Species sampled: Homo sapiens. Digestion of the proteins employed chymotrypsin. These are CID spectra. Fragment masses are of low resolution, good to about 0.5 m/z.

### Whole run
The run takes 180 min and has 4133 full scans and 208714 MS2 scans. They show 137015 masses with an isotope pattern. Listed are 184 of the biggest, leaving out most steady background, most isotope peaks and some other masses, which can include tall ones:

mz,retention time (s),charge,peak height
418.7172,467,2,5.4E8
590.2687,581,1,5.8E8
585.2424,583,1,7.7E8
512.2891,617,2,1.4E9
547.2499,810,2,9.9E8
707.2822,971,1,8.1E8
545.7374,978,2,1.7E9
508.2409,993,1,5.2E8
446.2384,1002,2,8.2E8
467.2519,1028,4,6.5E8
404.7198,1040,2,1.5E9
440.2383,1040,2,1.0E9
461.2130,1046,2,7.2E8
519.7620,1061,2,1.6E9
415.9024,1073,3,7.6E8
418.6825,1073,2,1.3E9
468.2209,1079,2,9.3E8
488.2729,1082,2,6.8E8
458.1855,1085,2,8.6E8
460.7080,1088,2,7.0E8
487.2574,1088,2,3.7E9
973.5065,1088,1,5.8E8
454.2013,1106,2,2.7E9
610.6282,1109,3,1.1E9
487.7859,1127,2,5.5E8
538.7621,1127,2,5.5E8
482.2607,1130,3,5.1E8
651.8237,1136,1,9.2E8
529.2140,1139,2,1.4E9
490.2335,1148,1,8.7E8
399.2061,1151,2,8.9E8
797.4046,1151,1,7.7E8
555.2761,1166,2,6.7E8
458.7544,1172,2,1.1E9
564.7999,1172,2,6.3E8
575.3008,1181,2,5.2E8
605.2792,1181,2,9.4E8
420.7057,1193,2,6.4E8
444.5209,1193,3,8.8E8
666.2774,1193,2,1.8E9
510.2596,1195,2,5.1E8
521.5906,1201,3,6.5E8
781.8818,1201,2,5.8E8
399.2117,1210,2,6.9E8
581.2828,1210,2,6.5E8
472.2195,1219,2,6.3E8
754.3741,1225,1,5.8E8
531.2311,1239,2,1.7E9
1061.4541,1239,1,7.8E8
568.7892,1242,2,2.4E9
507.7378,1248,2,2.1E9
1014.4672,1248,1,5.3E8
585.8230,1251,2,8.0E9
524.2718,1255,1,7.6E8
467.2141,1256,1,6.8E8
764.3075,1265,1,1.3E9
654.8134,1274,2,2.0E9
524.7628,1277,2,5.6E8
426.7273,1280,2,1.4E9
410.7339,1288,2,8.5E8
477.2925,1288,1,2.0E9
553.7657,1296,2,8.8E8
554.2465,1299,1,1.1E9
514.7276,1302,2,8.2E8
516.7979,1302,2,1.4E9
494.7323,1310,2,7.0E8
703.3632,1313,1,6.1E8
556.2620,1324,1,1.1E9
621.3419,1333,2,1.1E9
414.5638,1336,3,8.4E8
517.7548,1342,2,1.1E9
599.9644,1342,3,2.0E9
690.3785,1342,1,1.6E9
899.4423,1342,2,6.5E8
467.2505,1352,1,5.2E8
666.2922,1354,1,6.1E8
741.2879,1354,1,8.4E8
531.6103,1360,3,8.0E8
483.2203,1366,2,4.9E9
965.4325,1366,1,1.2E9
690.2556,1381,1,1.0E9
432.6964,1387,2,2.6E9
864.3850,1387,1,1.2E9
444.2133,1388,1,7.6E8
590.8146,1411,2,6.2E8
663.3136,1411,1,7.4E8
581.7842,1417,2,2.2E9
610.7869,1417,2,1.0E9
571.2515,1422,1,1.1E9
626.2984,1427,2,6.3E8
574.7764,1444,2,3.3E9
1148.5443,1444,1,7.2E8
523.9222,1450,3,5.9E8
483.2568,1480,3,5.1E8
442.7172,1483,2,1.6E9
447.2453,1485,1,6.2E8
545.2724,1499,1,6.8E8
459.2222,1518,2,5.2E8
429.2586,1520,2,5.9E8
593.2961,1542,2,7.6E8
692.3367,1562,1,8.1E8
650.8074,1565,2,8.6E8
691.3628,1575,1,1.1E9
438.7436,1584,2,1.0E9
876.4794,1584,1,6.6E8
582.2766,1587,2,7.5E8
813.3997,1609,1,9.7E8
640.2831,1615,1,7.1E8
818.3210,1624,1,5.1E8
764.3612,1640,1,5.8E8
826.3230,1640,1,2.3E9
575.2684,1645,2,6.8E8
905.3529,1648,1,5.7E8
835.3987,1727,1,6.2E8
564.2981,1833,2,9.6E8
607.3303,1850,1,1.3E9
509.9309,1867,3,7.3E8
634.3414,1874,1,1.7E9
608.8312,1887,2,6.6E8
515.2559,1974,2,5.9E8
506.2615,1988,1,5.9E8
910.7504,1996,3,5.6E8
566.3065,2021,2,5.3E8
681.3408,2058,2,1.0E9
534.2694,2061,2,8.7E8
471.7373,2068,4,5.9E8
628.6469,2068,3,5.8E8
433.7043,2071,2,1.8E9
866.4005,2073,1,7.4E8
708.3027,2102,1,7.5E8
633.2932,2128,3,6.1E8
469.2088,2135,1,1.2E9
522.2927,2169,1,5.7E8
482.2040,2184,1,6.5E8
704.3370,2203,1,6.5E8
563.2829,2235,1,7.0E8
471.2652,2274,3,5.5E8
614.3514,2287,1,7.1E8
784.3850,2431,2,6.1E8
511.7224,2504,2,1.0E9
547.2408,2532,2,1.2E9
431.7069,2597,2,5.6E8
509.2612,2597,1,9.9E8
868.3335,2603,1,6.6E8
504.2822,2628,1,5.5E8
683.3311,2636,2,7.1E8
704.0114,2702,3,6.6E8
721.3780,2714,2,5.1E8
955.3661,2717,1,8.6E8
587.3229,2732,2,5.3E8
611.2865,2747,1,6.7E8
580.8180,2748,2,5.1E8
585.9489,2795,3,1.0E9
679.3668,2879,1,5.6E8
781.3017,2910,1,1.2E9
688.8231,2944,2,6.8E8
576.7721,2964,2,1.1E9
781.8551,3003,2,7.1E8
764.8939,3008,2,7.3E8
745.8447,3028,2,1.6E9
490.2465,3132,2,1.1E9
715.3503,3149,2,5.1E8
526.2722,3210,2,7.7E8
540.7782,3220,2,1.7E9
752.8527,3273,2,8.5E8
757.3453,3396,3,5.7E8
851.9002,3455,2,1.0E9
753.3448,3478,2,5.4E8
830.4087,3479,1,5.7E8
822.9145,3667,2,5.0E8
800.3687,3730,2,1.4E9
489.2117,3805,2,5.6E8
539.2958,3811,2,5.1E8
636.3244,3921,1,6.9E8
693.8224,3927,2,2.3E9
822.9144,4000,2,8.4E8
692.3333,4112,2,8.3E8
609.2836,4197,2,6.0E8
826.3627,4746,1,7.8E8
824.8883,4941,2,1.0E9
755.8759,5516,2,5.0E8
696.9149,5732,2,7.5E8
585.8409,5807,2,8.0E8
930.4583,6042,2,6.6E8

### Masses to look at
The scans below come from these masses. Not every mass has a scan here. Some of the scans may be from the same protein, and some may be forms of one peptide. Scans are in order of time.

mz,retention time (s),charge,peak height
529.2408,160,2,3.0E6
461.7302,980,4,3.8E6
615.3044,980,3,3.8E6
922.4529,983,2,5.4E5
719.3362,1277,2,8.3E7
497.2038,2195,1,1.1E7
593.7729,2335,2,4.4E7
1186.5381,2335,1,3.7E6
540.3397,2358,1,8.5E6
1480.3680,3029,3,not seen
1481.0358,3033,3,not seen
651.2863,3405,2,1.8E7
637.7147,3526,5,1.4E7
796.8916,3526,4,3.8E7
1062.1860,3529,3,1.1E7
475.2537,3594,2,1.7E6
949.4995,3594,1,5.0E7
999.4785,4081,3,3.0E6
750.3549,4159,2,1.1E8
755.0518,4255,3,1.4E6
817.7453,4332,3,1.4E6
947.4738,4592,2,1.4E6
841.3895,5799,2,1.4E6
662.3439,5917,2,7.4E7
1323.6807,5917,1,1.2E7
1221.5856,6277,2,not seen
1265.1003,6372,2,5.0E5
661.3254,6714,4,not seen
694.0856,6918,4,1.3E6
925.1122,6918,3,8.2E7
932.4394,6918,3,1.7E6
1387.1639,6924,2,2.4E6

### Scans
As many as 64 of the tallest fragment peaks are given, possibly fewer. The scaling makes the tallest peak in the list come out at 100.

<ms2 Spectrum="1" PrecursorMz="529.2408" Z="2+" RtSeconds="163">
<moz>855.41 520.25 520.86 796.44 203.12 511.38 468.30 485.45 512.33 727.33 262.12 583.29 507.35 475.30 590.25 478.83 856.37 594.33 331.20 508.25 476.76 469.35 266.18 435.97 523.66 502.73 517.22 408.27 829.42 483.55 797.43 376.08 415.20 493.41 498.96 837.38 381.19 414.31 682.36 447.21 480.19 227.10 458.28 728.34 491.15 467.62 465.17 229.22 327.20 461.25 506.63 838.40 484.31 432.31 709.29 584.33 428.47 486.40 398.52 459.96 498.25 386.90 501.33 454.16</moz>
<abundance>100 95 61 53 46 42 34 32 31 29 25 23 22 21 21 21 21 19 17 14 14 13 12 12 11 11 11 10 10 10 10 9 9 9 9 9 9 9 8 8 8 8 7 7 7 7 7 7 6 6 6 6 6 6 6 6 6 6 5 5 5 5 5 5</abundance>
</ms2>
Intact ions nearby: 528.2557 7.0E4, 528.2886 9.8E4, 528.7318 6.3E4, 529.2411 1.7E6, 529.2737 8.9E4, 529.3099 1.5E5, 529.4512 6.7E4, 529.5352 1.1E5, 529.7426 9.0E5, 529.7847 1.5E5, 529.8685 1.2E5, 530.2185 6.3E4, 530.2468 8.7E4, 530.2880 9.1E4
Labelled peaks: 203.12 is y2 | 331.20 is y3 | 468.30 is y4 | 583.29 is y5 | 682.36 is y6 | 796.44 is y7 | 478.83 is y8++ | 262.12 is b2 | 376.08 is b3 | 475.30 is b4 | 590.25 is b5 | 727.33 is b6 | 855.41 is b7 | 476.76 is b8++ | 458.28 is b4-NH3 | 709.29 is b6-H2O | 837.38 is b7-H2O | 447.21 is a4 | 520.25 is prec-H2O++ | 469.35 is y4 M+1 | 584.33 is y5 M+1 | 728.34 is b6 M+1 | 797.43 is y7 M+1 | 856.37 is b7 M+1
Proposed peptide: TC(cam)NVDHKPS
Confidence: almost certain
Other candidates: none in contention
Protein: Immunoglobulin heavy constant gamma 2 (IGHG2, P01859) (or a close relative)

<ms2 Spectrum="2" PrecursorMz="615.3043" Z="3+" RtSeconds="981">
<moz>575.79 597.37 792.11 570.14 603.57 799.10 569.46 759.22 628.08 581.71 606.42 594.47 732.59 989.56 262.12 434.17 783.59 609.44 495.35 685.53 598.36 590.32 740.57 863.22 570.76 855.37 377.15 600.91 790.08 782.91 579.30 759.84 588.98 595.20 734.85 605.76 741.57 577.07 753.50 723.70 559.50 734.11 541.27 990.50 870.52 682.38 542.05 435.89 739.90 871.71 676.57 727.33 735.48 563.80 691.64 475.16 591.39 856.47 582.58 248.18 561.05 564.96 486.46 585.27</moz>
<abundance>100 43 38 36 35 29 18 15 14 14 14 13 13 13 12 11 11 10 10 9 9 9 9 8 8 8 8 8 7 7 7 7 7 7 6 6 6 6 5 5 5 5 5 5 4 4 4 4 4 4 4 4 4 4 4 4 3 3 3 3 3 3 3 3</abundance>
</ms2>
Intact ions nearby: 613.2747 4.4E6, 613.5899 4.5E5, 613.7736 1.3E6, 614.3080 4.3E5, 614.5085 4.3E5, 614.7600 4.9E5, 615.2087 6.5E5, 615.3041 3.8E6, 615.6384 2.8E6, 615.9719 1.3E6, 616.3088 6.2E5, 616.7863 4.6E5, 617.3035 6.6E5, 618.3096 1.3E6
Against scan 1, the neutral mass is about 786.42 Da heavier. Shared peaks include that scan's b2, b4, b6 and b7. Shifted by that mass: scan 1's y2 to 989.56 (y9 here).
Labelled peaks: 248.18 is y2 | 989.56 is y9 | 495.35 is y9++ | 559.50 is y10++ | 685.53 is y12++ | 792.11 is y14++ | 581.71 is y15+++ | 262.12 is b2 | 475.16 is b4 | 727.33 is b6 | 855.37 is b7 | 799.10 is b14++ | 575.79 is b15+++ | 732.59 is b13-H2O++ | 590.32 is y5 or b5 | 628.08 is y11++ or b11++ | 863.22 is b15++ or y15-H2O++ | 609.44 is prec-H2O+++ | 856.47 is b7 M+1 | 990.50 is y9 M+1
Proposed peptide: TC(cam)NVDHKPSNTKVDKT
Confidence: almost certain
Other candidates: none in contention
Protein: Immunoglobulin heavy constant gamma 2 (IGHG2, P01859)

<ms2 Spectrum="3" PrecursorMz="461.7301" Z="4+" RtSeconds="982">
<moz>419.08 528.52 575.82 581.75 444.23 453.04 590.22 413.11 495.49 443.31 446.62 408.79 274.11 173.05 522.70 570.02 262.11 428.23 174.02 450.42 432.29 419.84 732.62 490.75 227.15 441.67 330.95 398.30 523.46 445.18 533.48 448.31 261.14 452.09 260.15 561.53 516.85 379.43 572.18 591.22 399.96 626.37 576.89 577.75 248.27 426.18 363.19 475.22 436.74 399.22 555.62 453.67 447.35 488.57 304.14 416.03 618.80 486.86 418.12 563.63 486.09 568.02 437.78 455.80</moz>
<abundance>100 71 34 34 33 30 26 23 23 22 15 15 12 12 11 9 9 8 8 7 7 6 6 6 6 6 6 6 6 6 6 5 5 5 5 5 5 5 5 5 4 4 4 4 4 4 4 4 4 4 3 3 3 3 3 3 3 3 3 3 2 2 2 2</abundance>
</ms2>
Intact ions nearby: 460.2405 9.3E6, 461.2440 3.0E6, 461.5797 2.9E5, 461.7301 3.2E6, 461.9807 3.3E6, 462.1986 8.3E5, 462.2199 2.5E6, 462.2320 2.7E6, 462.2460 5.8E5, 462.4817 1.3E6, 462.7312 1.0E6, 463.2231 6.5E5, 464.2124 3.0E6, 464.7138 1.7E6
Same neutral mass as scan 2, at another charge and at about the same time. Shared peaks include that scan's b2, b4, b15+++, y2, y9++ and y15+++.
Labelled peaks: 248.27 is y2 | 363.19 is y3 | 446.62 is y8++ | 495.49 is y9++ | 528.52 is y14+++ | 581.75 is y15+++ | 262.11 is b2 | 475.22 is b4 | 428.23 is b7++ | 575.82 is b15+++ | 444.23 is y4-H2O | 419.08 is y11+++ or b11+++ | 590.22 is b5 or y5
Proposed peptide: TC(cam)NVDHKPSNTKVDKT
Confidence: almost certain
Other candidates: none in contention
Protein: Immunoglobulin heavy constant gamma 2 (IGHG2, P01859)

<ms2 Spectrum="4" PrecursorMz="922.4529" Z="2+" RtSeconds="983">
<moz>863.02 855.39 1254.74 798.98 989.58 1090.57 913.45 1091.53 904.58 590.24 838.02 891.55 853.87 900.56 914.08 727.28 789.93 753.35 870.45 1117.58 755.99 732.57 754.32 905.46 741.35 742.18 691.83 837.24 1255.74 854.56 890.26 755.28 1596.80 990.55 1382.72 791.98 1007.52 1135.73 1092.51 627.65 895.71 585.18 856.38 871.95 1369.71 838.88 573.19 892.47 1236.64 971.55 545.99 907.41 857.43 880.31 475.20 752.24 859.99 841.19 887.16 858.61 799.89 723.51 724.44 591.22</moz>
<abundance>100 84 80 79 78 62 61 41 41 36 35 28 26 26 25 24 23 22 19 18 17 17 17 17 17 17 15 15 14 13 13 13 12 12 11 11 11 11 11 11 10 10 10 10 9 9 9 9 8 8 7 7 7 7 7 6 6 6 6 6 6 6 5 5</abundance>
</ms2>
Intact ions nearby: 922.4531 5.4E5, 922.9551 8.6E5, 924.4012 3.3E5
The same neutral mass as scan 2, in a different charge state and at about the same time. Recurring here: scan 2's b4, b6, b7, b14++, y9 and y14++.
Labelled peaks: 892.47 is y8 | 989.58 is y9 | 1117.58 is y10 | 1254.74 is y11 | 1369.71 is y12 | 791.98 is y14++ | 871.95 is y15++ | 475.20 is b4 | 590.24 is b5 | 727.28 is b6 | 855.39 is b7 | 1382.72 is b12 | 691.83 is b12++ | 741.35 is b13++ | 1596.80 is b14 | 798.98 is b14++ | 971.55 is y9-H2O | 573.19 is b5-NH3 | 863.02 is b15++ or y15-H2O++ | 1236.64 is y11-H2O or b11-H2O | 913.45 is prec-H2O++ | 591.22 is b5 M+1 | 856.38 is b7 M+1 | 990.55 is y9 M+1 | 1255.74 is y11 M+1
Proposed peptide: TC(cam)NVDHKPSNTKVDKT
Confidence: almost certain
Other candidates: none in contention
Protein: Immunoglobulin heavy constant gamma 2 (IGHG2, P01859)

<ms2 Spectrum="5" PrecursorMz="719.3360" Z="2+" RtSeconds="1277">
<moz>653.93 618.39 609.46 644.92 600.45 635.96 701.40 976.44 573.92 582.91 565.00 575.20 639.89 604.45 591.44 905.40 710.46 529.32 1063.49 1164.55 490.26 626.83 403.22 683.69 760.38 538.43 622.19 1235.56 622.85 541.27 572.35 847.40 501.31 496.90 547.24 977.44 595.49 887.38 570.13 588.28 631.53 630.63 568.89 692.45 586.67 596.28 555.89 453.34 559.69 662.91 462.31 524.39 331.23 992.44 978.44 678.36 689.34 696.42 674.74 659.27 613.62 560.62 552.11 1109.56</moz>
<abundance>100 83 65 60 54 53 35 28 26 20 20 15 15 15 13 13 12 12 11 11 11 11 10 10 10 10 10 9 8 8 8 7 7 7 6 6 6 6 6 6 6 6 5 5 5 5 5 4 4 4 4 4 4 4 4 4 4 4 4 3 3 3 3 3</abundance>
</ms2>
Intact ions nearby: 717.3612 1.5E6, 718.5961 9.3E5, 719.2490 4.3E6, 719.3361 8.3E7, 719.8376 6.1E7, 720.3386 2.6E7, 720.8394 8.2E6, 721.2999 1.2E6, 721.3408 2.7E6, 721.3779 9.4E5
Labelled peaks: 462.31 is y5 | 591.44 is y6 | 678.36 is y7 | 1109.56 is y11 | 572.35 is b5 | 659.27 is b6 | 760.38 is b7 | 847.40 is b8 | 976.44 is b9 | 1063.49 is b10 | 1164.55 is b11 | 582.91 is b11++ | 1235.56 is b12 | 618.39 is b12++ | 653.93 is b13++ | 609.46 is b12-H2O++ | 644.92 is b13-H2O++ | 710.46 is prec-H2O++ | 977.44 is b9 M+1
Proposed peptide: APC(cam)SRSTSESTAAL
Confidence: almost certain
Other candidates: none in contention
Protein: Immunoglobulin heavy constant gamma 2 (IGHG2, P01859) (or a close relative)

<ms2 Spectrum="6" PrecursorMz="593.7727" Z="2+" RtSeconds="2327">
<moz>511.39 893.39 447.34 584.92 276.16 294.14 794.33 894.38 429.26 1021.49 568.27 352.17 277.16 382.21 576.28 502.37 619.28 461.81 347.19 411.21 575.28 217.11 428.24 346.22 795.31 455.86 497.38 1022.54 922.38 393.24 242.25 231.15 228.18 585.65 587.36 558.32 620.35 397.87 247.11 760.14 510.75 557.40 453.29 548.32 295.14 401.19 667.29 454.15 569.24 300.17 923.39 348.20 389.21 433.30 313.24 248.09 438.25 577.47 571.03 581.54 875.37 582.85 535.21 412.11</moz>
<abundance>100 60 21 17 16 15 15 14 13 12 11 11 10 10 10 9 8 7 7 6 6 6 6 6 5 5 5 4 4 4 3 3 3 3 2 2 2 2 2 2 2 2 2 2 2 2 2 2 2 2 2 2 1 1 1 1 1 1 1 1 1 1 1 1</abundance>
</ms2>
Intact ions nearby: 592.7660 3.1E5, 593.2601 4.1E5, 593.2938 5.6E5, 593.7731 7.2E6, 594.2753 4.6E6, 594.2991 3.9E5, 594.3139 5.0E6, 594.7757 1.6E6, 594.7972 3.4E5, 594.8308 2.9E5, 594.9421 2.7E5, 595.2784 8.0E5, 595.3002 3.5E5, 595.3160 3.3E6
Labelled peaks: 294.14 is y2 | 393.24 is y3 | 619.28 is y5 | 568.27 is b5 | 794.33 is b7 | 893.39 is b8 | 447.34 is b8++ | 1021.49 is b9 | 511.39 is b9++ | 276.16 is y2-H2O | 502.37 is b9-H2O++ | 584.92 is prec-H2O++ | 569.24 is b5 M+1 | 620.35 is y5 M+1 | 795.31 is b7 M+1 | 894.38 is b8 M+1 | 1022.54 is b9 M+1
Proposed peptide: VSHEDPEVQF
Confidence: almost certain
Other candidates: none in contention
Protein: Immunoglobulin heavy constant gamma 2 (IGHG2, P01859) (or a close relative)

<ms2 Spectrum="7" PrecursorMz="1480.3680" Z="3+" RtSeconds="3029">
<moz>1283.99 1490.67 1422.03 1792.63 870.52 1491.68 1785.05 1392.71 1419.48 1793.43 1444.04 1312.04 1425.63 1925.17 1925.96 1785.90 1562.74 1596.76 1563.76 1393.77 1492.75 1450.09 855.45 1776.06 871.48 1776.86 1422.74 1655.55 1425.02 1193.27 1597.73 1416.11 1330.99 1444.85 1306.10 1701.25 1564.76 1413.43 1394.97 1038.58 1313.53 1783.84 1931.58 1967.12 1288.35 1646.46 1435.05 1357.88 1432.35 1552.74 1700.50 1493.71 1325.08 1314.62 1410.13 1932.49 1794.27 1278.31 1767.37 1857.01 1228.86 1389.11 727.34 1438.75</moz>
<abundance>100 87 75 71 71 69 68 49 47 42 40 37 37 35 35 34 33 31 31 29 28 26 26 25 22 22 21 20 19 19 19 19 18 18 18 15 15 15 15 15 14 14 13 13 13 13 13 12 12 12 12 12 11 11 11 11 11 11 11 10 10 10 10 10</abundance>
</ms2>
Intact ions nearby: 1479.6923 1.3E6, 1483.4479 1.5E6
Labelled peaks: 870.52 is y9 | 1038.58 is y11 | 1392.71 is y14 | 1552.74 is y15 | 1193.27 is y21++ | 1357.88 is y24++ | 1422.03 is y25++ | 1700.50 is y30++ | 1792.63 is y32++ | 1925.17 is y34++ | 1283.99 is y34+++ | 727.34 is b6 | 855.45 is b7 | 1596.76 is b14 | 1444.04 is b24++ | 1701.25 is b28++ | 1785.05 is b30++ | 1931.58 is b33++ | 1967.12 is b34++ | 1312.04 is b34+++ | 1330.99 is b35+++ | 1776.06 is b30-H2O++ | 871.48 is y9 M+1 | 1393.77 is y14 M+1 | 1597.73 is b14 M+1
Proposed peptide: TC(cam)NVDHKPSNTKVDKTVERKC(cam)C(cam)VEC(cam)PPC(cam)PAPPVAGPSVF with an M+1 precursor
Confidence: more likely than not
Other candidates: TC(cam)NVDHKPSN(deam)TKVDKTVERKC(cam)C(cam)VEC(cam)PPC(cam)PAPPVAGPSVF, less likely
Protein: Immunoglobulin heavy constant gamma 2 (IGHG2, P01859)

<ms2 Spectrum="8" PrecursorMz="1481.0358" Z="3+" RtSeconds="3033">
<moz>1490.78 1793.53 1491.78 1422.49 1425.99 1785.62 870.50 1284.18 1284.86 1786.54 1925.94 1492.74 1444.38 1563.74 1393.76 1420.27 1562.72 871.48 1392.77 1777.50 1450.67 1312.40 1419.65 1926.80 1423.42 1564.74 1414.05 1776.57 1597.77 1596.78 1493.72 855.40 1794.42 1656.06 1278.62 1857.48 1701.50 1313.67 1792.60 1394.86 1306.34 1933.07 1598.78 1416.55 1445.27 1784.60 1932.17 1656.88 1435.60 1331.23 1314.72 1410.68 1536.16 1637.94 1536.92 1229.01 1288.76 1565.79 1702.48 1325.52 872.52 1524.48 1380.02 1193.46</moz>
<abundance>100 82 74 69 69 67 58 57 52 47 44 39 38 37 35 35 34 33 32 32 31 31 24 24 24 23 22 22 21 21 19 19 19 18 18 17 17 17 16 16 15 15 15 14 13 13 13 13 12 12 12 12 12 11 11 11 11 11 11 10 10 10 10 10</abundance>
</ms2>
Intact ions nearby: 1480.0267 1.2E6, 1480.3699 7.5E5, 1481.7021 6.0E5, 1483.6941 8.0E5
Labelled peaks: 870.50 is y9 | 1392.77 is y14 | 1193.46 is y21++ | 1792.60 is y32++ | 855.40 is b7 | 1596.78 is b14 | 871.48 is y9 M+1 | 1597.77 is b14 M+1
Proposed peptide: TC(cam)NVDHKPSNTKVDKTVERKC(cam)C(cam)VEC(cam)PPC(cam)PAPPVAGPSVF with an M+3 precursor
Confidence: less likely
Other candidates: TC(cam)NVDHKPSN(deam)TKVDKTVERKC(cam)C(cam)VEC(cam)PPC(cam)PAPPVAGPSVF with an M+2 precursor, less likely
Protein: Immunoglobulin heavy constant gamma 2 (IGHG2, P01859), if the peptide is right

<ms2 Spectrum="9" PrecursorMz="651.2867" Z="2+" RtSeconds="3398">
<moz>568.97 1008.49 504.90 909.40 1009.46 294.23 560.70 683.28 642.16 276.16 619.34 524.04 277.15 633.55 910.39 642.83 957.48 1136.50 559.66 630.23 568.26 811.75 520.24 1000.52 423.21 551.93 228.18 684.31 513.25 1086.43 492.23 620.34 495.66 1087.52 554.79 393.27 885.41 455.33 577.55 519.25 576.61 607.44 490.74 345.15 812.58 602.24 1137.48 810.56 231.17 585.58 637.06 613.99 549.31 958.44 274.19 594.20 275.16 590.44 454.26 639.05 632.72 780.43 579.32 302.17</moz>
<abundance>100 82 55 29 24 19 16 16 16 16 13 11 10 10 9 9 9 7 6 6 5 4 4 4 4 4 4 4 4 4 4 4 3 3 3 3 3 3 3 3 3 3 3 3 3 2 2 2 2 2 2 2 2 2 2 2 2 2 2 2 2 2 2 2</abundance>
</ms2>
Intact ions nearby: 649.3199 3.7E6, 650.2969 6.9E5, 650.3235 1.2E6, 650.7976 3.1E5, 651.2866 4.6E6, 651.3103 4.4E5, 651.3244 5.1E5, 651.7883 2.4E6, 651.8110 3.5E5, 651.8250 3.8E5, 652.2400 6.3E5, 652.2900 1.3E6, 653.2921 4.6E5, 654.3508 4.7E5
Relative to scan 6, this peptide measures about 115.03 Da heavier. The peaks in common include that scan's y2, y3 and y5. Shifted by that mass, divided by the ion's charge: that scan's b5 to 683.28 (b6 here), b7 to 909.40 (b8 here), b8 to 1008.49 (b9 here), b8++ to 504.90 (b9++ here), b9 to 1136.50 (b10 here).
Labelled peaks: 294.23 is y2 | 393.27 is y3 | 619.34 is y5 | 1000.52 is y8 | 302.17 is b3 | 568.26 is b5 | 683.28 is b6 | 780.43 is b7 | 909.40 is b8 | 1008.49 is b9 | 504.90 is b9++ | 1136.50 is b10 | 568.97 is b10++ | 276.16 is y2-H2O | 602.24 is y5-NH3 | 274.19 is a3 | 642.16 is prec-H2O++ | 620.34 is y5 M+1 | 684.31 is b6 M+1 | 910.39 is b8 M+1 | 1009.46 is b9 M+1 | 1137.48 is b10 M+1
Proposed peptide: DVSHEDPEVQF
Confidence: almost certain
Other candidates: none in contention
Protein: Immunoglobulin heavy constant gamma 2 (IGHG2, P01859) (or a close relative)

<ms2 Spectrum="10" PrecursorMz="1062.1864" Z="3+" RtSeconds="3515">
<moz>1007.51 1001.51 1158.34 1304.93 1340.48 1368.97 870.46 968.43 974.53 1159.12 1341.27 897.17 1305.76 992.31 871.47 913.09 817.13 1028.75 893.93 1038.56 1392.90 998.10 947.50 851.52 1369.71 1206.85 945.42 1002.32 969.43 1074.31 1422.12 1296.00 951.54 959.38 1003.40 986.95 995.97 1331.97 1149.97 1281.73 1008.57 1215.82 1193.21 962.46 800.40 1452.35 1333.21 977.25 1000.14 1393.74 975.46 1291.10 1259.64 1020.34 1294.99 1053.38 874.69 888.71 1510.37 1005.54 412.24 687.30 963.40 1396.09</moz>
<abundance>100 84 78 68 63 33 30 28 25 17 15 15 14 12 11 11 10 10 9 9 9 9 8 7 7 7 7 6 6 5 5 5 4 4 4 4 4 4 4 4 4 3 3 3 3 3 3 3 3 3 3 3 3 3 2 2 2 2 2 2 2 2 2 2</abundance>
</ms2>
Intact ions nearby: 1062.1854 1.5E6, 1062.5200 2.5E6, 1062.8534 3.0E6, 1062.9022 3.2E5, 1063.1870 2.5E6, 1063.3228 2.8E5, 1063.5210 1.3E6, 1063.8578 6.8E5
Labelled peaks: 870.46 is y9 | 1038.56 is y11 | 1392.90 is y14 | 1193.21 is y21++ | 800.40 is b7 | 817.13 is b13++ | 897.17 is b14++ | 1158.34 is b19++ | 1206.85 is b20++ | 1304.93 is b22++ | 1340.48 is b23++ | 893.93 is b23+++ | 1368.97 is b24++ | 913.09 is b24+++ | 974.53 is b26+++ | 1510.37 is b27++ | 1007.51 is b27+++ | 871.47 is y9 M+1 | 1393.74 is y14 M+1
Proposed peptide: KVDKTVERKC(cam)C(cam)VEC(cam)PPC(cam)PAPPVAGPSVF
Confidence: highly likely
Other candidates: none in contention
Protein: Immunoglobulin heavy constant gamma 2 (IGHG2, P01859)

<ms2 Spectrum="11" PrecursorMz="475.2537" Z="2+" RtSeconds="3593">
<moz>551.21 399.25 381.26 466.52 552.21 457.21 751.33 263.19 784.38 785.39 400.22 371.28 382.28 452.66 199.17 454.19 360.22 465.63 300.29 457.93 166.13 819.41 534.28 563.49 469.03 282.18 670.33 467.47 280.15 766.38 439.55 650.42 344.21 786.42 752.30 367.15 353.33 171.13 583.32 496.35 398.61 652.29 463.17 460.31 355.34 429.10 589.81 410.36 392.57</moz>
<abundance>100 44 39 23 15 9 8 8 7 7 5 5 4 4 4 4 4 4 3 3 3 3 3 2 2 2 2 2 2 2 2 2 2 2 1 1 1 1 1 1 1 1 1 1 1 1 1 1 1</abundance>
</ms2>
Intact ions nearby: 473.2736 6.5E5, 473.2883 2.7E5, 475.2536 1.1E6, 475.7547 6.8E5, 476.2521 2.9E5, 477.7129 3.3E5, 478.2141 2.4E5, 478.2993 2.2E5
Labelled peaks: 166.13 is y1 | 280.15 is y2 | 454.19 is y4 | 551.21 is y5 | 751.33 is y7 | 199.17 is b2 | 300.29 is b3 | 399.25 is b4 | 496.35 is b5 | 670.33 is b7 | 784.38 is b8 | 263.19 is y2-NH3 | 534.28 is y5-NH3 | 282.18 is b3-H2O | 381.26 is b4-H2O | 371.28 is a4 | 466.52 is prec-H2O++ | 382.28 is b4-H2O M+1 | 400.22 is b4 M+1 | 552.21 is y5 M+1 | 752.30 is y7 M+1
Proposed peptide: VVTVPSSNF
Confidence: almost certain
Other candidates: none in contention
Protein: Immunoglobulin heavy constant gamma 2 (IGHG2, P01859)

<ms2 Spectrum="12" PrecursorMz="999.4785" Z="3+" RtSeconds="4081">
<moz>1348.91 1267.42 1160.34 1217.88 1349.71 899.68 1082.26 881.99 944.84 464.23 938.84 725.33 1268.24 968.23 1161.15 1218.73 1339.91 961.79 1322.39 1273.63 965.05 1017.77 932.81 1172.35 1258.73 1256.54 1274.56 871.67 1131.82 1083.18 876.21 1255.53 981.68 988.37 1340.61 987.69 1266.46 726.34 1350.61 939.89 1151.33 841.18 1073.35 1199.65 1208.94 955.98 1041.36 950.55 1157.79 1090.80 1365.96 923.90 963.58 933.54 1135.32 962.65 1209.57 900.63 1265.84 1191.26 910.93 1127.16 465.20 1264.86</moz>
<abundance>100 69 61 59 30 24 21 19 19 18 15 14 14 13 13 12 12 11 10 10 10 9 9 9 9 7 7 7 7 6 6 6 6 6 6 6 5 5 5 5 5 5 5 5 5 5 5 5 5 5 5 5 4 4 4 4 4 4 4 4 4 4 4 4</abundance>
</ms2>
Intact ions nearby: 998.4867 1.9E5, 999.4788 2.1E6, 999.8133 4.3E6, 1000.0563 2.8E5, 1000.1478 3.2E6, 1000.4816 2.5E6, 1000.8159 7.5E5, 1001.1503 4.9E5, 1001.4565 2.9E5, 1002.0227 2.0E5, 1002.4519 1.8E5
Labelled peaks: 1255.53 is y10 | 968.23 is y16++ | 1017.77 is y17++ | 1082.26 is y18++ | 1131.82 is y19++ | 1160.34 is y20++ | 1217.88 is y21++ | 1267.42 is y22++ | 1348.91 is y23++ | 961.79 is y24+++ | 464.23 is b3 | 963.58 is b8 | 1199.65 is b10 | 871.67 is b15++ | 1127.16 is b19++ | 1191.26 is b20++ | 1264.86 is b21++ | 1322.39 is b22++ | 881.99 is b22+++ | 944.84 is b24+++ | 1339.91 is y23-H2O++ | 899.68 is y15++ or y23+++ | 465.20 is b3 M+1
Proposed peptide: NWYVDGVEVHNAKTKPREEQFN(deam)STF
Confidence: more likely than not
Other candidates: NWYVDGVEVHNAKTKPREEQ(deam)FNSTF, less likely; NWYVDGVEVHN(deam)AKTKPREEQFNSTF, less likely
Protein: Immunoglobulin heavy constant gamma 2 (IGHG2, P01859)

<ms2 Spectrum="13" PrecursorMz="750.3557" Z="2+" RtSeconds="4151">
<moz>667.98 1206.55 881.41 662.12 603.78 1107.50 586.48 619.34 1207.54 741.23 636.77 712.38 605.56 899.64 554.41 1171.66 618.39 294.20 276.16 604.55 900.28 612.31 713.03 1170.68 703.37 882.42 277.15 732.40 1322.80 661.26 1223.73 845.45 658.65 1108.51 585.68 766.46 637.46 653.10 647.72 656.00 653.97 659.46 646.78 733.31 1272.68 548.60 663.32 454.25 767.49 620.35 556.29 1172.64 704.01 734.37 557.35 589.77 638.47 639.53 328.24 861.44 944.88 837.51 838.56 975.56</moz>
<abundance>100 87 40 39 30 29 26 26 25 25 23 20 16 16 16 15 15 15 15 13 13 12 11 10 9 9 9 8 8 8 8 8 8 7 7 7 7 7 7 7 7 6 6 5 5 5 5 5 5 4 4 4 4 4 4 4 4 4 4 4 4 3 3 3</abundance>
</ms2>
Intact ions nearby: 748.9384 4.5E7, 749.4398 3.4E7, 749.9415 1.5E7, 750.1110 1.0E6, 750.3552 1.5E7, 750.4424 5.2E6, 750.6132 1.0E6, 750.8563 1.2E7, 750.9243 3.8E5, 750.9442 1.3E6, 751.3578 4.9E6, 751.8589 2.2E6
Compared with scan 9, this peptide measures about 198.14 Da heavier. The peaks in common include scan 9's y2 and y5. Moved by the same mass, divided by the ion's charge: scan 9's b5 to 766.46 (b7 here), b6 to 881.41 (b8 here), b8 to 1107.50 (b10 here), b9 to 1206.55 (b11 here), b9++ to 603.78 (b11++ here).
Labelled peaks: 294.20 is y2 | 619.34 is y5 | 637.46 is b6 | 766.46 is b7 | 881.41 is b8 | 1107.50 is b10 | 554.41 is b10++ | 1206.55 is b11 | 603.78 is b11++ | 667.98 is b12++ | 276.16 is y2-H2O | 845.45 is y7-H2O | 741.23 is prec-H2O++ | 882.42 is b8 M+1 | 1108.51 is b10 M+1 | 1207.54 is b11 M+1
Proposed peptide: VVDVSHEDPEVQF
Confidence: almost certain
Other candidates: none in contention
Protein: Immunoglobulin heavy constant gamma 2 (IGHG2, P01859) (or a close relative)

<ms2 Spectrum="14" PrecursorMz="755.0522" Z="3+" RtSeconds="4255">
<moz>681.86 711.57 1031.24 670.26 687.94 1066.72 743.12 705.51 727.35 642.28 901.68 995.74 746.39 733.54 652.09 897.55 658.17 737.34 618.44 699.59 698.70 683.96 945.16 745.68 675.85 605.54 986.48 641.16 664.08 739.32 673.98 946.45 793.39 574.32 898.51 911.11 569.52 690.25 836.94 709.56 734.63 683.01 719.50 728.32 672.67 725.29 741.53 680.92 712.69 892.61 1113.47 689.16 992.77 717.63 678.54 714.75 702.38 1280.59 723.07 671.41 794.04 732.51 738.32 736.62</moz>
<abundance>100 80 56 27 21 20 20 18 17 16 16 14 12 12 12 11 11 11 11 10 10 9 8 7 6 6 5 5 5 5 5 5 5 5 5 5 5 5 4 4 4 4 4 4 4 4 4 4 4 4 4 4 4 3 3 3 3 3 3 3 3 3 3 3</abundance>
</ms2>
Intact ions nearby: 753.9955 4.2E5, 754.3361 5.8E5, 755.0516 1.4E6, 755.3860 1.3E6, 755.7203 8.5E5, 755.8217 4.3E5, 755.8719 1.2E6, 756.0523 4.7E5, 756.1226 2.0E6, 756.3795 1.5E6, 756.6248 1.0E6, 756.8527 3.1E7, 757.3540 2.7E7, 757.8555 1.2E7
Relative to scan 5, this peptide measures about 825.48 Da heavier. Moved by the same mass, divided by the ion's charge: scan 5's b11++ to 995.74 (b19++ here), b12++ to 1031.24 (b20++ here), b13++ to 1066.72 (b21++ here).
Labelled peaks: 683.96 is y13++ | 719.50 is y14++ | 897.55 is b9 | 699.59 is b13++ | 743.12 is b14++ | 793.39 is b15++ | 836.94 is b16++ | 901.68 is b17++ | 945.16 is b18++ | 995.74 is b19++ | 1031.24 is b20++ | 687.94 is b20+++ | 1066.72 is b21++ | 711.57 is b21+++ | 681.86 is b20-H2O+++ | 898.51 is b9 M+1
Proposed peptide: KGPSVFPLAPC(cam)SRSTSESTAAL
Confidence: almost certain
Other candidates: none in contention
Protein: Immunoglobulin heavy constant gamma 2 (IGHG2, P01859) (or a close relative)

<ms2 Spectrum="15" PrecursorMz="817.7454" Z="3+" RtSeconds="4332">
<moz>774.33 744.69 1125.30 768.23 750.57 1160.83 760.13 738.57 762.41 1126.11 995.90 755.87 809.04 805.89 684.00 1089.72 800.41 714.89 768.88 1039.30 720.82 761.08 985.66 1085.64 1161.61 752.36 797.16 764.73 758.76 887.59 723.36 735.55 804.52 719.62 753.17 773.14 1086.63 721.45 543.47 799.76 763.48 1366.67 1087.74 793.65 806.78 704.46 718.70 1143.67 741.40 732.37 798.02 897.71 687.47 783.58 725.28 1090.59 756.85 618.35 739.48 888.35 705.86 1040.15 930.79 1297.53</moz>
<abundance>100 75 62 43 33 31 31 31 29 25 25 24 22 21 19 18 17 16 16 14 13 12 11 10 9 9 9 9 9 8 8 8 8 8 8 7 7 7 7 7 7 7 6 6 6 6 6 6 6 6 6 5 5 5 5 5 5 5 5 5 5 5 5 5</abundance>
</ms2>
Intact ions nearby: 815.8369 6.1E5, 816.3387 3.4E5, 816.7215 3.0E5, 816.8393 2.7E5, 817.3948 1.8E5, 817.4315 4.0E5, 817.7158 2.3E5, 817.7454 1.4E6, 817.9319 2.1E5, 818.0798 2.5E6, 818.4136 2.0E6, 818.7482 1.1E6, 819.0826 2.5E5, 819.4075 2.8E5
Against scan 14, the neutral mass is about 188.08 Da heavier. Recurring here: scan 14's y13++ and y14++. Moved by the same mass, divided by the ion's charge: scan 14's b9 to 1085.64 (b11 here), b13++ to 793.65 (b15++ here), b15++ to 887.59 (b17++ here), b17++ to 995.90 (b19++ here), b18++ to 1039.30 (b20++ here).
Labelled peaks: 1366.67 is y13 | 684.00 is y13++ | 719.62 is y14++ | 804.52 is b8 | 1085.64 is b11 | 543.47 is b11++ | 793.65 is b15++ | 887.59 is b17++ | 995.90 is b19++ | 1039.30 is b20++ | 1089.72 is b21++ | 1125.30 is b22++ | 750.57 is b22+++ | 1160.83 is b23++ | 774.33 is b23+++ | 1086.63 is b11 M+1
Proposed peptide: STKGPSVFPLAPC(cam)SRSTSESTAAL
Confidence: almost certain
Other candidates: none in contention
Protein: Immunoglobulin heavy constant gamma 2 (IGHG2, P01859) (or a close relative)

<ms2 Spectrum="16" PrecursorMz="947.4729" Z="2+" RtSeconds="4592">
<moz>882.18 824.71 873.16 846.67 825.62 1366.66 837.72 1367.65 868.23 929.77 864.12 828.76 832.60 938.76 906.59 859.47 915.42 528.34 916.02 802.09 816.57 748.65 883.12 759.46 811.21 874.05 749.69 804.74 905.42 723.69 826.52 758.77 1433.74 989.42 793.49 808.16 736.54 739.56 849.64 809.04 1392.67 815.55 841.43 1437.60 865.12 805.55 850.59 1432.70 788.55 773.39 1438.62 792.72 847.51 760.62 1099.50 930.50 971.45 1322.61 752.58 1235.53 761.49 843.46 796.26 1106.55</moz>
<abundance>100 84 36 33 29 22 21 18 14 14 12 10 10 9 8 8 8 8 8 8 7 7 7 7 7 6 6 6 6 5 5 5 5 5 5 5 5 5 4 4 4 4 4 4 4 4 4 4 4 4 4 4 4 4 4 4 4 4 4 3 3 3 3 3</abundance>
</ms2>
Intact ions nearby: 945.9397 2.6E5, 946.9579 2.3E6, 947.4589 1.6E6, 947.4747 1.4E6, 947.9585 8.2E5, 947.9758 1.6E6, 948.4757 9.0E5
Against scan 14, the neutral mass is about 369.20 Da lighter. Shifted by that mass, divided by the ion's charge: that scan's b9 to 528.34 (b5 here), b20++ to 846.67 (b16++ here), b21++ to 882.18 (b17++ here).
Labelled peaks: 1366.66 is y13 | 1437.60 is y14 | 824.71 is y16++ | 528.34 is b5 | 1432.70 is b13 | 846.67 is b16++ | 882.18 is b17++ | 873.16 is b17-H2O++ | 938.76 is prec-H2O++ | 1367.65 is y13 M+1 | 1438.62 is y14 M+1
Proposed peptide: VFPLAPC(cam)SRSTSESTAAL
Confidence: highly likely
Other candidates: none in contention
Protein: Immunoglobulin heavy constant gamma 2 (IGHG2, P01859) (or a close relative)

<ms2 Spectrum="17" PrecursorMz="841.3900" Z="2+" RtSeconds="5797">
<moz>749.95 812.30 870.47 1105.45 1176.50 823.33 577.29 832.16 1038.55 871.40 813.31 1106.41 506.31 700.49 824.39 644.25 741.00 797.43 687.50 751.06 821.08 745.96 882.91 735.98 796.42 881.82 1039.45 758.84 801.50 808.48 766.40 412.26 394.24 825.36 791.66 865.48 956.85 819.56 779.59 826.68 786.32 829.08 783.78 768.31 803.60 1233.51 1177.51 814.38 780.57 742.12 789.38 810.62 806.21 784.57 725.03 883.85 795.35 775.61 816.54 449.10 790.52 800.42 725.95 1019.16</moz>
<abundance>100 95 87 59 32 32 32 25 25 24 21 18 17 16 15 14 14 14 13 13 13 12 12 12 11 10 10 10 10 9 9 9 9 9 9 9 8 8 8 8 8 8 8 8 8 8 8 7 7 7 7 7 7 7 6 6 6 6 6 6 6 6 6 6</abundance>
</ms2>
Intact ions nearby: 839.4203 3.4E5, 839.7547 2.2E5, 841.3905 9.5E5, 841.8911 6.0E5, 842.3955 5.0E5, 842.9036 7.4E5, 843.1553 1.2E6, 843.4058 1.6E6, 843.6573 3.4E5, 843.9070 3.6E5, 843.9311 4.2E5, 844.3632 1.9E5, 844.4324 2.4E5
Labelled peaks: 449.10 is y4 | 506.31 is y5 | 577.29 is y6 | 870.47 is y9 | 1038.55 is y11 | 644.25 is b5 | 812.30 is b7 | 1105.45 is b10 | 1176.50 is b11 | 1233.51 is b12 | 813.31 is b7 M+1 | 871.40 is y9 M+1 | 1039.45 is y11 M+1 | 1106.41 is b10 M+1 | 1177.51 is b11 M+1
Proposed peptide: EC(cam)PPC(cam)PAPPVAGPSVF
Confidence: highly likely
Other candidates: none in contention
Protein: Immunoglobulin heavy constant gamma 2 (IGHG2, P01859)

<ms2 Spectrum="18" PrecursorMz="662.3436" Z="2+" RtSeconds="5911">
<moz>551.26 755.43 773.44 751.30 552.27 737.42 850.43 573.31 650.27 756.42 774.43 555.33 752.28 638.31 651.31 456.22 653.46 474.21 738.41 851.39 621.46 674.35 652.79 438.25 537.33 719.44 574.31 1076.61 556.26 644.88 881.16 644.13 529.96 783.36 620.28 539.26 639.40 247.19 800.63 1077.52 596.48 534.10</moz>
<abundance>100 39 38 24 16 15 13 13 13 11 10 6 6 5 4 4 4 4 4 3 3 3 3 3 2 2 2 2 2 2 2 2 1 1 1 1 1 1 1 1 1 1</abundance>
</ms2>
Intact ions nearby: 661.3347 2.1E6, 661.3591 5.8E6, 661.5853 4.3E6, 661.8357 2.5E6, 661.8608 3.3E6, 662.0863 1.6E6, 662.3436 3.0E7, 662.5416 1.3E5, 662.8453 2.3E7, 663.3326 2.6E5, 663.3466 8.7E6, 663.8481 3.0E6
Compared with scan 11, this peptide measures about 374.18 Da heavier. Recurring here: scan 11's y5 and y7. Moved by the same mass: scan 11's b2 to 573.31 (b6 here), b3 to 674.35 (b7 here), b4 to 773.44 (b8 here).
Labelled peaks: 551.26 is y5 | 650.27 is y6 | 751.30 is y7 | 850.43 is y8 | 474.21 is b5 | 573.31 is b6 | 674.35 is b7 | 773.44 is b8 | 456.22 is b5-H2O | 555.33 is b6-H2O | 755.43 is b8-H2O | 653.46 is prec-H2O++ | 552.27 is y5 M+1 | 556.26 is b6-H2O M+1 | 574.31 is b6 M+1 | 651.31 is y6 M+1 | 752.28 is y7 M+1 | 756.42 is b8-H2O M+1 | 774.43 is b8 M+1 | 851.39 is y8 M+1
Proposed peptide: SLSSVVTVPSSNF
Confidence: highly likely
Other candidates: none in contention
Protein: Immunoglobulin heavy constant gamma 2 (IGHG2, P01859)

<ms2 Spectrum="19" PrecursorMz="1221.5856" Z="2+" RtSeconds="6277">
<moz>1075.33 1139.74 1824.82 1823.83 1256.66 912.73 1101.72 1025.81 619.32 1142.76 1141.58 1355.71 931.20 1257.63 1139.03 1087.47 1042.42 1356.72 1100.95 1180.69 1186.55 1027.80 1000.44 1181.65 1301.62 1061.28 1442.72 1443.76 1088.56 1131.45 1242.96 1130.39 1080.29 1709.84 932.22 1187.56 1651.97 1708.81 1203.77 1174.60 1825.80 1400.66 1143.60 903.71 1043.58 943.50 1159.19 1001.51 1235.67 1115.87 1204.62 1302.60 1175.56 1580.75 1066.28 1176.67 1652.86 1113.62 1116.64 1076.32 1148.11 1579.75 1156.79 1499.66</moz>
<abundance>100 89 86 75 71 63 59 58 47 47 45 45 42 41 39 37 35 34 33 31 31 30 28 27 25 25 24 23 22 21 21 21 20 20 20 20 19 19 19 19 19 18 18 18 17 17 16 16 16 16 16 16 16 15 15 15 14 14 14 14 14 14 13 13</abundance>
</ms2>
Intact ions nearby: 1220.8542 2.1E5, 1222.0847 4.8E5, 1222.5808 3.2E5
Compared with scan 13, the neutral mass is about 942.46 Da heavier. Recurring here: scan 13's y5. Shifted by that mass, divided by the ion's charge: scan 13's b6 to 1579.75 (b14 here), b7 to 1708.81 (b15 here), b8 to 1823.83 (b16 here), b12++ to 1139.03 (b20++ here).
Labelled peaks: 619.32 is y5 | 1000.44 is y8 | 1087.47 is y9 | 1186.55 is y10 | 1301.62 is y11 | 1400.66 is y12 | 1499.66 is y13 | 943.50 is b8 | 1042.42 is b9 | 1141.58 is b10 | 1256.66 is b11 | 1355.71 is b12 | 1442.72 is b13 | 1579.75 is b14 | 1708.81 is b15 | 1823.83 is b16 | 912.73 is b16++ | 1139.03 is b20++ | 1580.75 is y14-H2O | 1113.62 is a10 | 1001.51 is y8 M+1 | 1043.58 is b9 M+1 | 1088.56 is y9 M+1 | 1187.56 is y10 M+1 | 1257.63 is b11 M+1 | 1302.60 is y11 M+1 | 1356.72 is b12 M+1 | 1443.76 is b13 M+1 | 1709.84 is b15 M+1 | 1824.82 is b16 M+1
Proposed peptide: RTPEVTC(cam)VVVDVSHEDPEVQF
Confidence: almost certain
Other candidates: none in contention
Protein: Immunoglobulin heavy constant gamma 2 (IGHG2, P01859) (or a close relative)

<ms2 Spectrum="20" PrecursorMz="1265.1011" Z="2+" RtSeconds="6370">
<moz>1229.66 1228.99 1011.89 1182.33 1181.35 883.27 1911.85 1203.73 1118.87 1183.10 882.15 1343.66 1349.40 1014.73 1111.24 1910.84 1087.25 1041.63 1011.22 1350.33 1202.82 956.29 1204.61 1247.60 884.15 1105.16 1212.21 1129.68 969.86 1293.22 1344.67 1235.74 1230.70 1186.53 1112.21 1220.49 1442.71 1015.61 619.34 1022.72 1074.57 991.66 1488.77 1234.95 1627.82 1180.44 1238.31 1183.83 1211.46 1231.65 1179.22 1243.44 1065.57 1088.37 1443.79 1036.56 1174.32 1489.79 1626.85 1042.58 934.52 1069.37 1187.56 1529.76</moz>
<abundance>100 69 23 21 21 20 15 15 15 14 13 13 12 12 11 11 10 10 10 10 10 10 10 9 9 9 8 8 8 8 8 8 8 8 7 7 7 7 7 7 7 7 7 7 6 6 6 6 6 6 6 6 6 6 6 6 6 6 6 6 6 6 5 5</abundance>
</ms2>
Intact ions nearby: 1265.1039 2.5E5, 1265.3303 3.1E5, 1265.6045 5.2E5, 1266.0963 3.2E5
Against scan 19, this peptide measures about 87.03 Da heavier. Recurring here: scan 19's y5, y9 and y10. Shifted by that mass: that scan's b9 to 1129.68 (b10 here), b10 to 1228.99 (b11 here), b11 to 1343.66 (b12 here), b12 to 1442.71 (b13 here), b13 to 1529.76 (b14 here).
Labelled peaks: 619.34 is y5 | 1087.25 is y9 | 1186.53 is y10 | 1129.68 is b10 | 1228.99 is b11 | 1343.66 is b12 | 1442.71 is b13 | 1529.76 is b14 | 1910.84 is b17 | 1069.37 is y9-H2O | 1211.46 is b11-NH3 | 1088.37 is y9 M+1 | 1187.56 is y10 M+1 | 1344.67 is b12 M+1 | 1443.79 is b13 M+1 | 1911.85 is b17 M+1
Proposed peptide: SRTPEVTC(cam)VVVDVSHEDPEVQF
Confidence: highly likely
Other candidates: none in contention
Protein: Immunoglobulin heavy constant gamma 2 (IGHG2, P01859) (or a close relative)

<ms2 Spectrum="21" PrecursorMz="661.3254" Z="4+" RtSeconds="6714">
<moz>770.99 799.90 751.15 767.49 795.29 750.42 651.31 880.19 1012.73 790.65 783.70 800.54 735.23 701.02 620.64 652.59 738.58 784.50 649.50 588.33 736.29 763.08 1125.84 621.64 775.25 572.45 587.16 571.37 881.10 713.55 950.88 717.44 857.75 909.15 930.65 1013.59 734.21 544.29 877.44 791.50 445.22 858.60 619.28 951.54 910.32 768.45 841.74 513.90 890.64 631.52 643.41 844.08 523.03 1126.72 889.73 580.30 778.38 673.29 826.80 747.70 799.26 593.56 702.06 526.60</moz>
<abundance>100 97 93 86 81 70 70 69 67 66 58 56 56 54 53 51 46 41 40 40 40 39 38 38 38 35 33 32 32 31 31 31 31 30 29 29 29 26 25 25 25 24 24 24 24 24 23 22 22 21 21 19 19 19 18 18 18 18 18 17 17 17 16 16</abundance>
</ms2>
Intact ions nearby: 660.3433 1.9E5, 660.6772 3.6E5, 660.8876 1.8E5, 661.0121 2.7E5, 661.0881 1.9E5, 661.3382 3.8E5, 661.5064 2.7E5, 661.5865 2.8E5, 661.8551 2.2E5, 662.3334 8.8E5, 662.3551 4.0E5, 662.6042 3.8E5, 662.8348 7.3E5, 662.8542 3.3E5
Labelled peaks: 619.28 is y5 | 734.21 is y6 | 544.29 is y9++ | 651.31 is y11++ | 701.02 is y12++ | 750.42 is y13++ | 799.90 is y14++ | 880.19 is y15++ | 930.65 is y16++ | 844.08 is y22+++ | 523.03 is b9++ | 572.45 is b10++ | 778.38 is b14++ | 890.64 is b16++ | 1012.73 is b18++ | 1125.84 is b20++
Proposed peptide: ISRTPEVTC(cam)VVVDVSHEDPEVQF
Confidence: almost certain
Other candidates: none in contention
Protein: Immunoglobulin heavy constant gamma 2 (IGHG2, P01859) (or a close relative)

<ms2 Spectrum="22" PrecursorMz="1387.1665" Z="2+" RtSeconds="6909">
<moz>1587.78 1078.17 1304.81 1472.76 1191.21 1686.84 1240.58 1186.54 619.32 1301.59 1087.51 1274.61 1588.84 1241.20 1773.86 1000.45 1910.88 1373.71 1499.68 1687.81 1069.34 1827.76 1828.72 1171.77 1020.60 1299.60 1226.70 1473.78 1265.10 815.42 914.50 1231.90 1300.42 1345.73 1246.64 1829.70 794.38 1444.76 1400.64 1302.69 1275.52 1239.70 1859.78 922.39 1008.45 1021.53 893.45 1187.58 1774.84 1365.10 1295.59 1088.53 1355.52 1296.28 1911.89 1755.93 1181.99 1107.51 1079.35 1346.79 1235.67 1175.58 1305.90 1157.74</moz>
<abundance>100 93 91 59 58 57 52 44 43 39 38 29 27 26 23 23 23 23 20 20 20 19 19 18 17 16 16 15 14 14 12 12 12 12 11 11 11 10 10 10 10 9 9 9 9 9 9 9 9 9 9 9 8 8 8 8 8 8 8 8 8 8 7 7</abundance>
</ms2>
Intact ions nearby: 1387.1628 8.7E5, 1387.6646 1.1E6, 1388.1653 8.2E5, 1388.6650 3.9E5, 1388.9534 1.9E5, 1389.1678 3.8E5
Compared with scan 21, this peptide measures about 131.05 Da heavier. Recurring here: that scan's y5. Shifted by that mass, divided by the ion's charge: scan 21's b18++ to 1078.17 (b19++ here), b20++ to 1191.21 (b21++ here).
Labelled peaks: 619.32 is y5 | 1000.45 is y8 | 1087.51 is y9 | 1186.54 is y10 | 1301.59 is y11 | 1400.64 is y12 | 1499.68 is y13 | 1859.78 is y16 | 1265.10 is y22++ | 815.42 is b7 | 914.50 is b8 | 1175.58 is b10 | 1274.61 is b11 | 1373.71 is b12 | 1472.76 is b13 | 1587.78 is b14 | 794.38 is b14++ | 1686.84 is b15 | 1773.86 is b16 | 1910.88 is b17 | 1020.60 is b18++ | 1078.17 is b19++ | 1191.21 is b21++ | 1240.58 is b22++ | 1304.81 is b23++ | 1157.74 is b10-H2O | 1755.93 is b16-H2O | 1181.99 is b21-H2O++ | 1246.64 is a11 | 1345.73 is a12 | 1444.76 is a13 | 1088.53 is y9 M+1 | 1187.58 is y10 M+1 | 1275.52 is b11 M+1 | 1302.69 is y11 M+1 | 1473.78 is b13 M+1 | 1588.84 is b14 M+1 | 1687.81 is b15 M+1 | 1774.84 is b16 M+1 | 1911.89 is b17 M+1
Proposed peptide: MISRTPEVTC(cam)VVVDVSHEDPEVQF
Confidence: almost certain
Other candidates: none in contention
Protein: Immunoglobulin heavy constant gamma 2 (IGHG2, P01859) (or a close relative)

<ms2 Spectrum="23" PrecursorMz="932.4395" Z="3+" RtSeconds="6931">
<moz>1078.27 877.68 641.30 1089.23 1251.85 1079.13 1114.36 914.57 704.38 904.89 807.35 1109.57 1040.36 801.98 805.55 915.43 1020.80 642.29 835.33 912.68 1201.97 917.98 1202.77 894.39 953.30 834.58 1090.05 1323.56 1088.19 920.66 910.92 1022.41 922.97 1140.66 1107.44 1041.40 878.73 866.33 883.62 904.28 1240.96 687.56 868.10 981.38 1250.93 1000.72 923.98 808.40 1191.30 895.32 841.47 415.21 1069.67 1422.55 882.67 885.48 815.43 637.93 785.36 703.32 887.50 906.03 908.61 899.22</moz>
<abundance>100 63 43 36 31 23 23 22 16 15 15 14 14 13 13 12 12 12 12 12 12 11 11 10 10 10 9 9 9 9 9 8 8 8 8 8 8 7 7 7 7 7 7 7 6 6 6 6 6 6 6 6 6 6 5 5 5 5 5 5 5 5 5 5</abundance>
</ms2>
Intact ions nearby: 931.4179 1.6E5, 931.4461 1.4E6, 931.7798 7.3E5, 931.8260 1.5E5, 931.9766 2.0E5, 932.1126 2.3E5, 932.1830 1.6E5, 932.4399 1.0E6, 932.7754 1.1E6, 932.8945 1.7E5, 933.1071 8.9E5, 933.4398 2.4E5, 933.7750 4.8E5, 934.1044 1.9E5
Against scan 22, the neutral mass is about 21.98 Da heavier. Recurring here: scan 22's b7, b8, b18++ and b19++. Shifted by that mass, divided by the ion's charge: that scan's b21++ to 1201.97, b22++ to 1251.85, y5 to 641.30, y8 to 1022.41, y9 to 1109.57.
Labelled peaks: 641.30 is y5 | 885.48 is y7 | 1022.41 is y8 | 1109.57 is y9 | 1323.56 is y11 | 1422.55 is y12 | 815.43 is b7 | 914.57 is b8 | 687.56 is b12++ | 887.50 is b16++ | 1020.80 is b18++ | 1078.27 is b19++ | 1201.97 is b21++ | 1251.85 is b22++ | 877.68 is b23+++ | 801.98 is b21+++ or y14-H2O++ | 642.29 is y5 M+1 | 915.43 is b8 M+1
Proposed peptide: MISRTPEVTC(cam)VVVDVSHEDPEVQF + a sodium ion in place of a proton (+21.982 Da) (site open)
Confidence: highly likely
Other candidates: none in contention
Protein: Immunoglobulin heavy constant gamma 2 (IGHG2, P01859) (or a close relative)

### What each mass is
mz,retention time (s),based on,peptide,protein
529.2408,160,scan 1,TC(cam)NVDHKPS,IGHG2 (or a close relative)
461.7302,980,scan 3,TC(cam)NVDHKPSNTKVDKT,IGHG2
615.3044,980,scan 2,TC(cam)NVDHKPSNTKVDKT,IGHG2
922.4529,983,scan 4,TC(cam)NVDHKPSNTKVDKT,IGHG2
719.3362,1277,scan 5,APC(cam)SRSTSESTAAL,IGHG2 (or a close relative)
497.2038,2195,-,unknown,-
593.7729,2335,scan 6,VSHEDPEVQF,IGHG2 (or a close relative)
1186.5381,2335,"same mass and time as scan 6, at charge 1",VSHEDPEVQF,IGHG2 (or a close relative)
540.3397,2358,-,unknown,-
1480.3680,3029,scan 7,TC(cam)NVDHKPSNTKVDKTVERKC(cam)C(cam)VEC(cam)PPC(cam)PAPPVAGPSVF with an M+1 precursor (uncertain),IGHG2
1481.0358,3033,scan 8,TC(cam)NVDHKPSNTKVDKTVERKC(cam)C(cam)VEC(cam)PPC(cam)PAPPVAGPSVF with an M+3 precursor (only a guess),"IGHG2, if the peptide is right"
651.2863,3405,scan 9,DVSHEDPEVQF,IGHG2 (or a close relative)
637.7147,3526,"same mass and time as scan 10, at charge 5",KVDKTVERKC(cam)C(cam)VEC(cam)PPC(cam)PAPPVAGPSVF,IGHG2
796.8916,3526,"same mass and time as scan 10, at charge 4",KVDKTVERKC(cam)C(cam)VEC(cam)PPC(cam)PAPPVAGPSVF,IGHG2
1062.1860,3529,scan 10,KVDKTVERKC(cam)C(cam)VEC(cam)PPC(cam)PAPPVAGPSVF,IGHG2
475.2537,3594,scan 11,VVTVPSSNF,IGHG2
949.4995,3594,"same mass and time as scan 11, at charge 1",VVTVPSSNF,IGHG2
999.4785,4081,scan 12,NWYVDGVEVHNAKTKPREEQFN(deam)STF (site uncertain),IGHG2
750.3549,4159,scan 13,VVDVSHEDPEVQF,IGHG2 (or a close relative)
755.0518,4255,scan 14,KGPSVFPLAPC(cam)SRSTSESTAAL,IGHG2 (or a close relative)
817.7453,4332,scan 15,STKGPSVFPLAPC(cam)SRSTSESTAAL,IGHG2 (or a close relative)
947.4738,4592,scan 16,VFPLAPC(cam)SRSTSESTAAL,IGHG2 (or a close relative)
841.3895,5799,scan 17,EC(cam)PPC(cam)PAPPVAGPSVF,IGHG2
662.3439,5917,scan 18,SLSSVVTVPSSNF,IGHG2
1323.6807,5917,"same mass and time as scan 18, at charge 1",SLSSVVTVPSSNF,IGHG2
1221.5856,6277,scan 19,RTPEVTC(cam)VVVDVSHEDPEVQF,IGHG2 (or a close relative)
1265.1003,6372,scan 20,SRTPEVTC(cam)VVVDVSHEDPEVQF,IGHG2 (or a close relative)
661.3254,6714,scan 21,ISRTPEVTC(cam)VVVDVSHEDPEVQF,IGHG2 (or a close relative)
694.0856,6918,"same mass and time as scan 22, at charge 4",MISRTPEVTC(cam)VVVDVSHEDPEVQF,IGHG2 (or a close relative)
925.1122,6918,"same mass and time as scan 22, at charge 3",MISRTPEVTC(cam)VVVDVSHEDPEVQF,IGHG2 (or a close relative)
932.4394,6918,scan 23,MISRTPEVTC(cam)VVVDVSHEDPEVQF + a sodium ion in place of a proton (+21.982 Da) (site open),IGHG2 (or a close relative)
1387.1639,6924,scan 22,MISRTPEVTC(cam)VVVDVSHEDPEVQF,IGHG2 (or a close relative)

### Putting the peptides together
- Scans 1, 2, 3, 4, 5, 6, 7, 9, 10, 11, 12, 13, 14, 15, 16, 17, 18, 19, 20, 21, 22 and 23: 19 peptides of Immunoglobulin heavy constant gamma 2 (IGHG2, P01859). These scans cover residues 2-25, 64-76, 82-120 and 131-179 of its 395 residues. 12 of the peptides could also come from a close relative. Scan 8 may belong here too.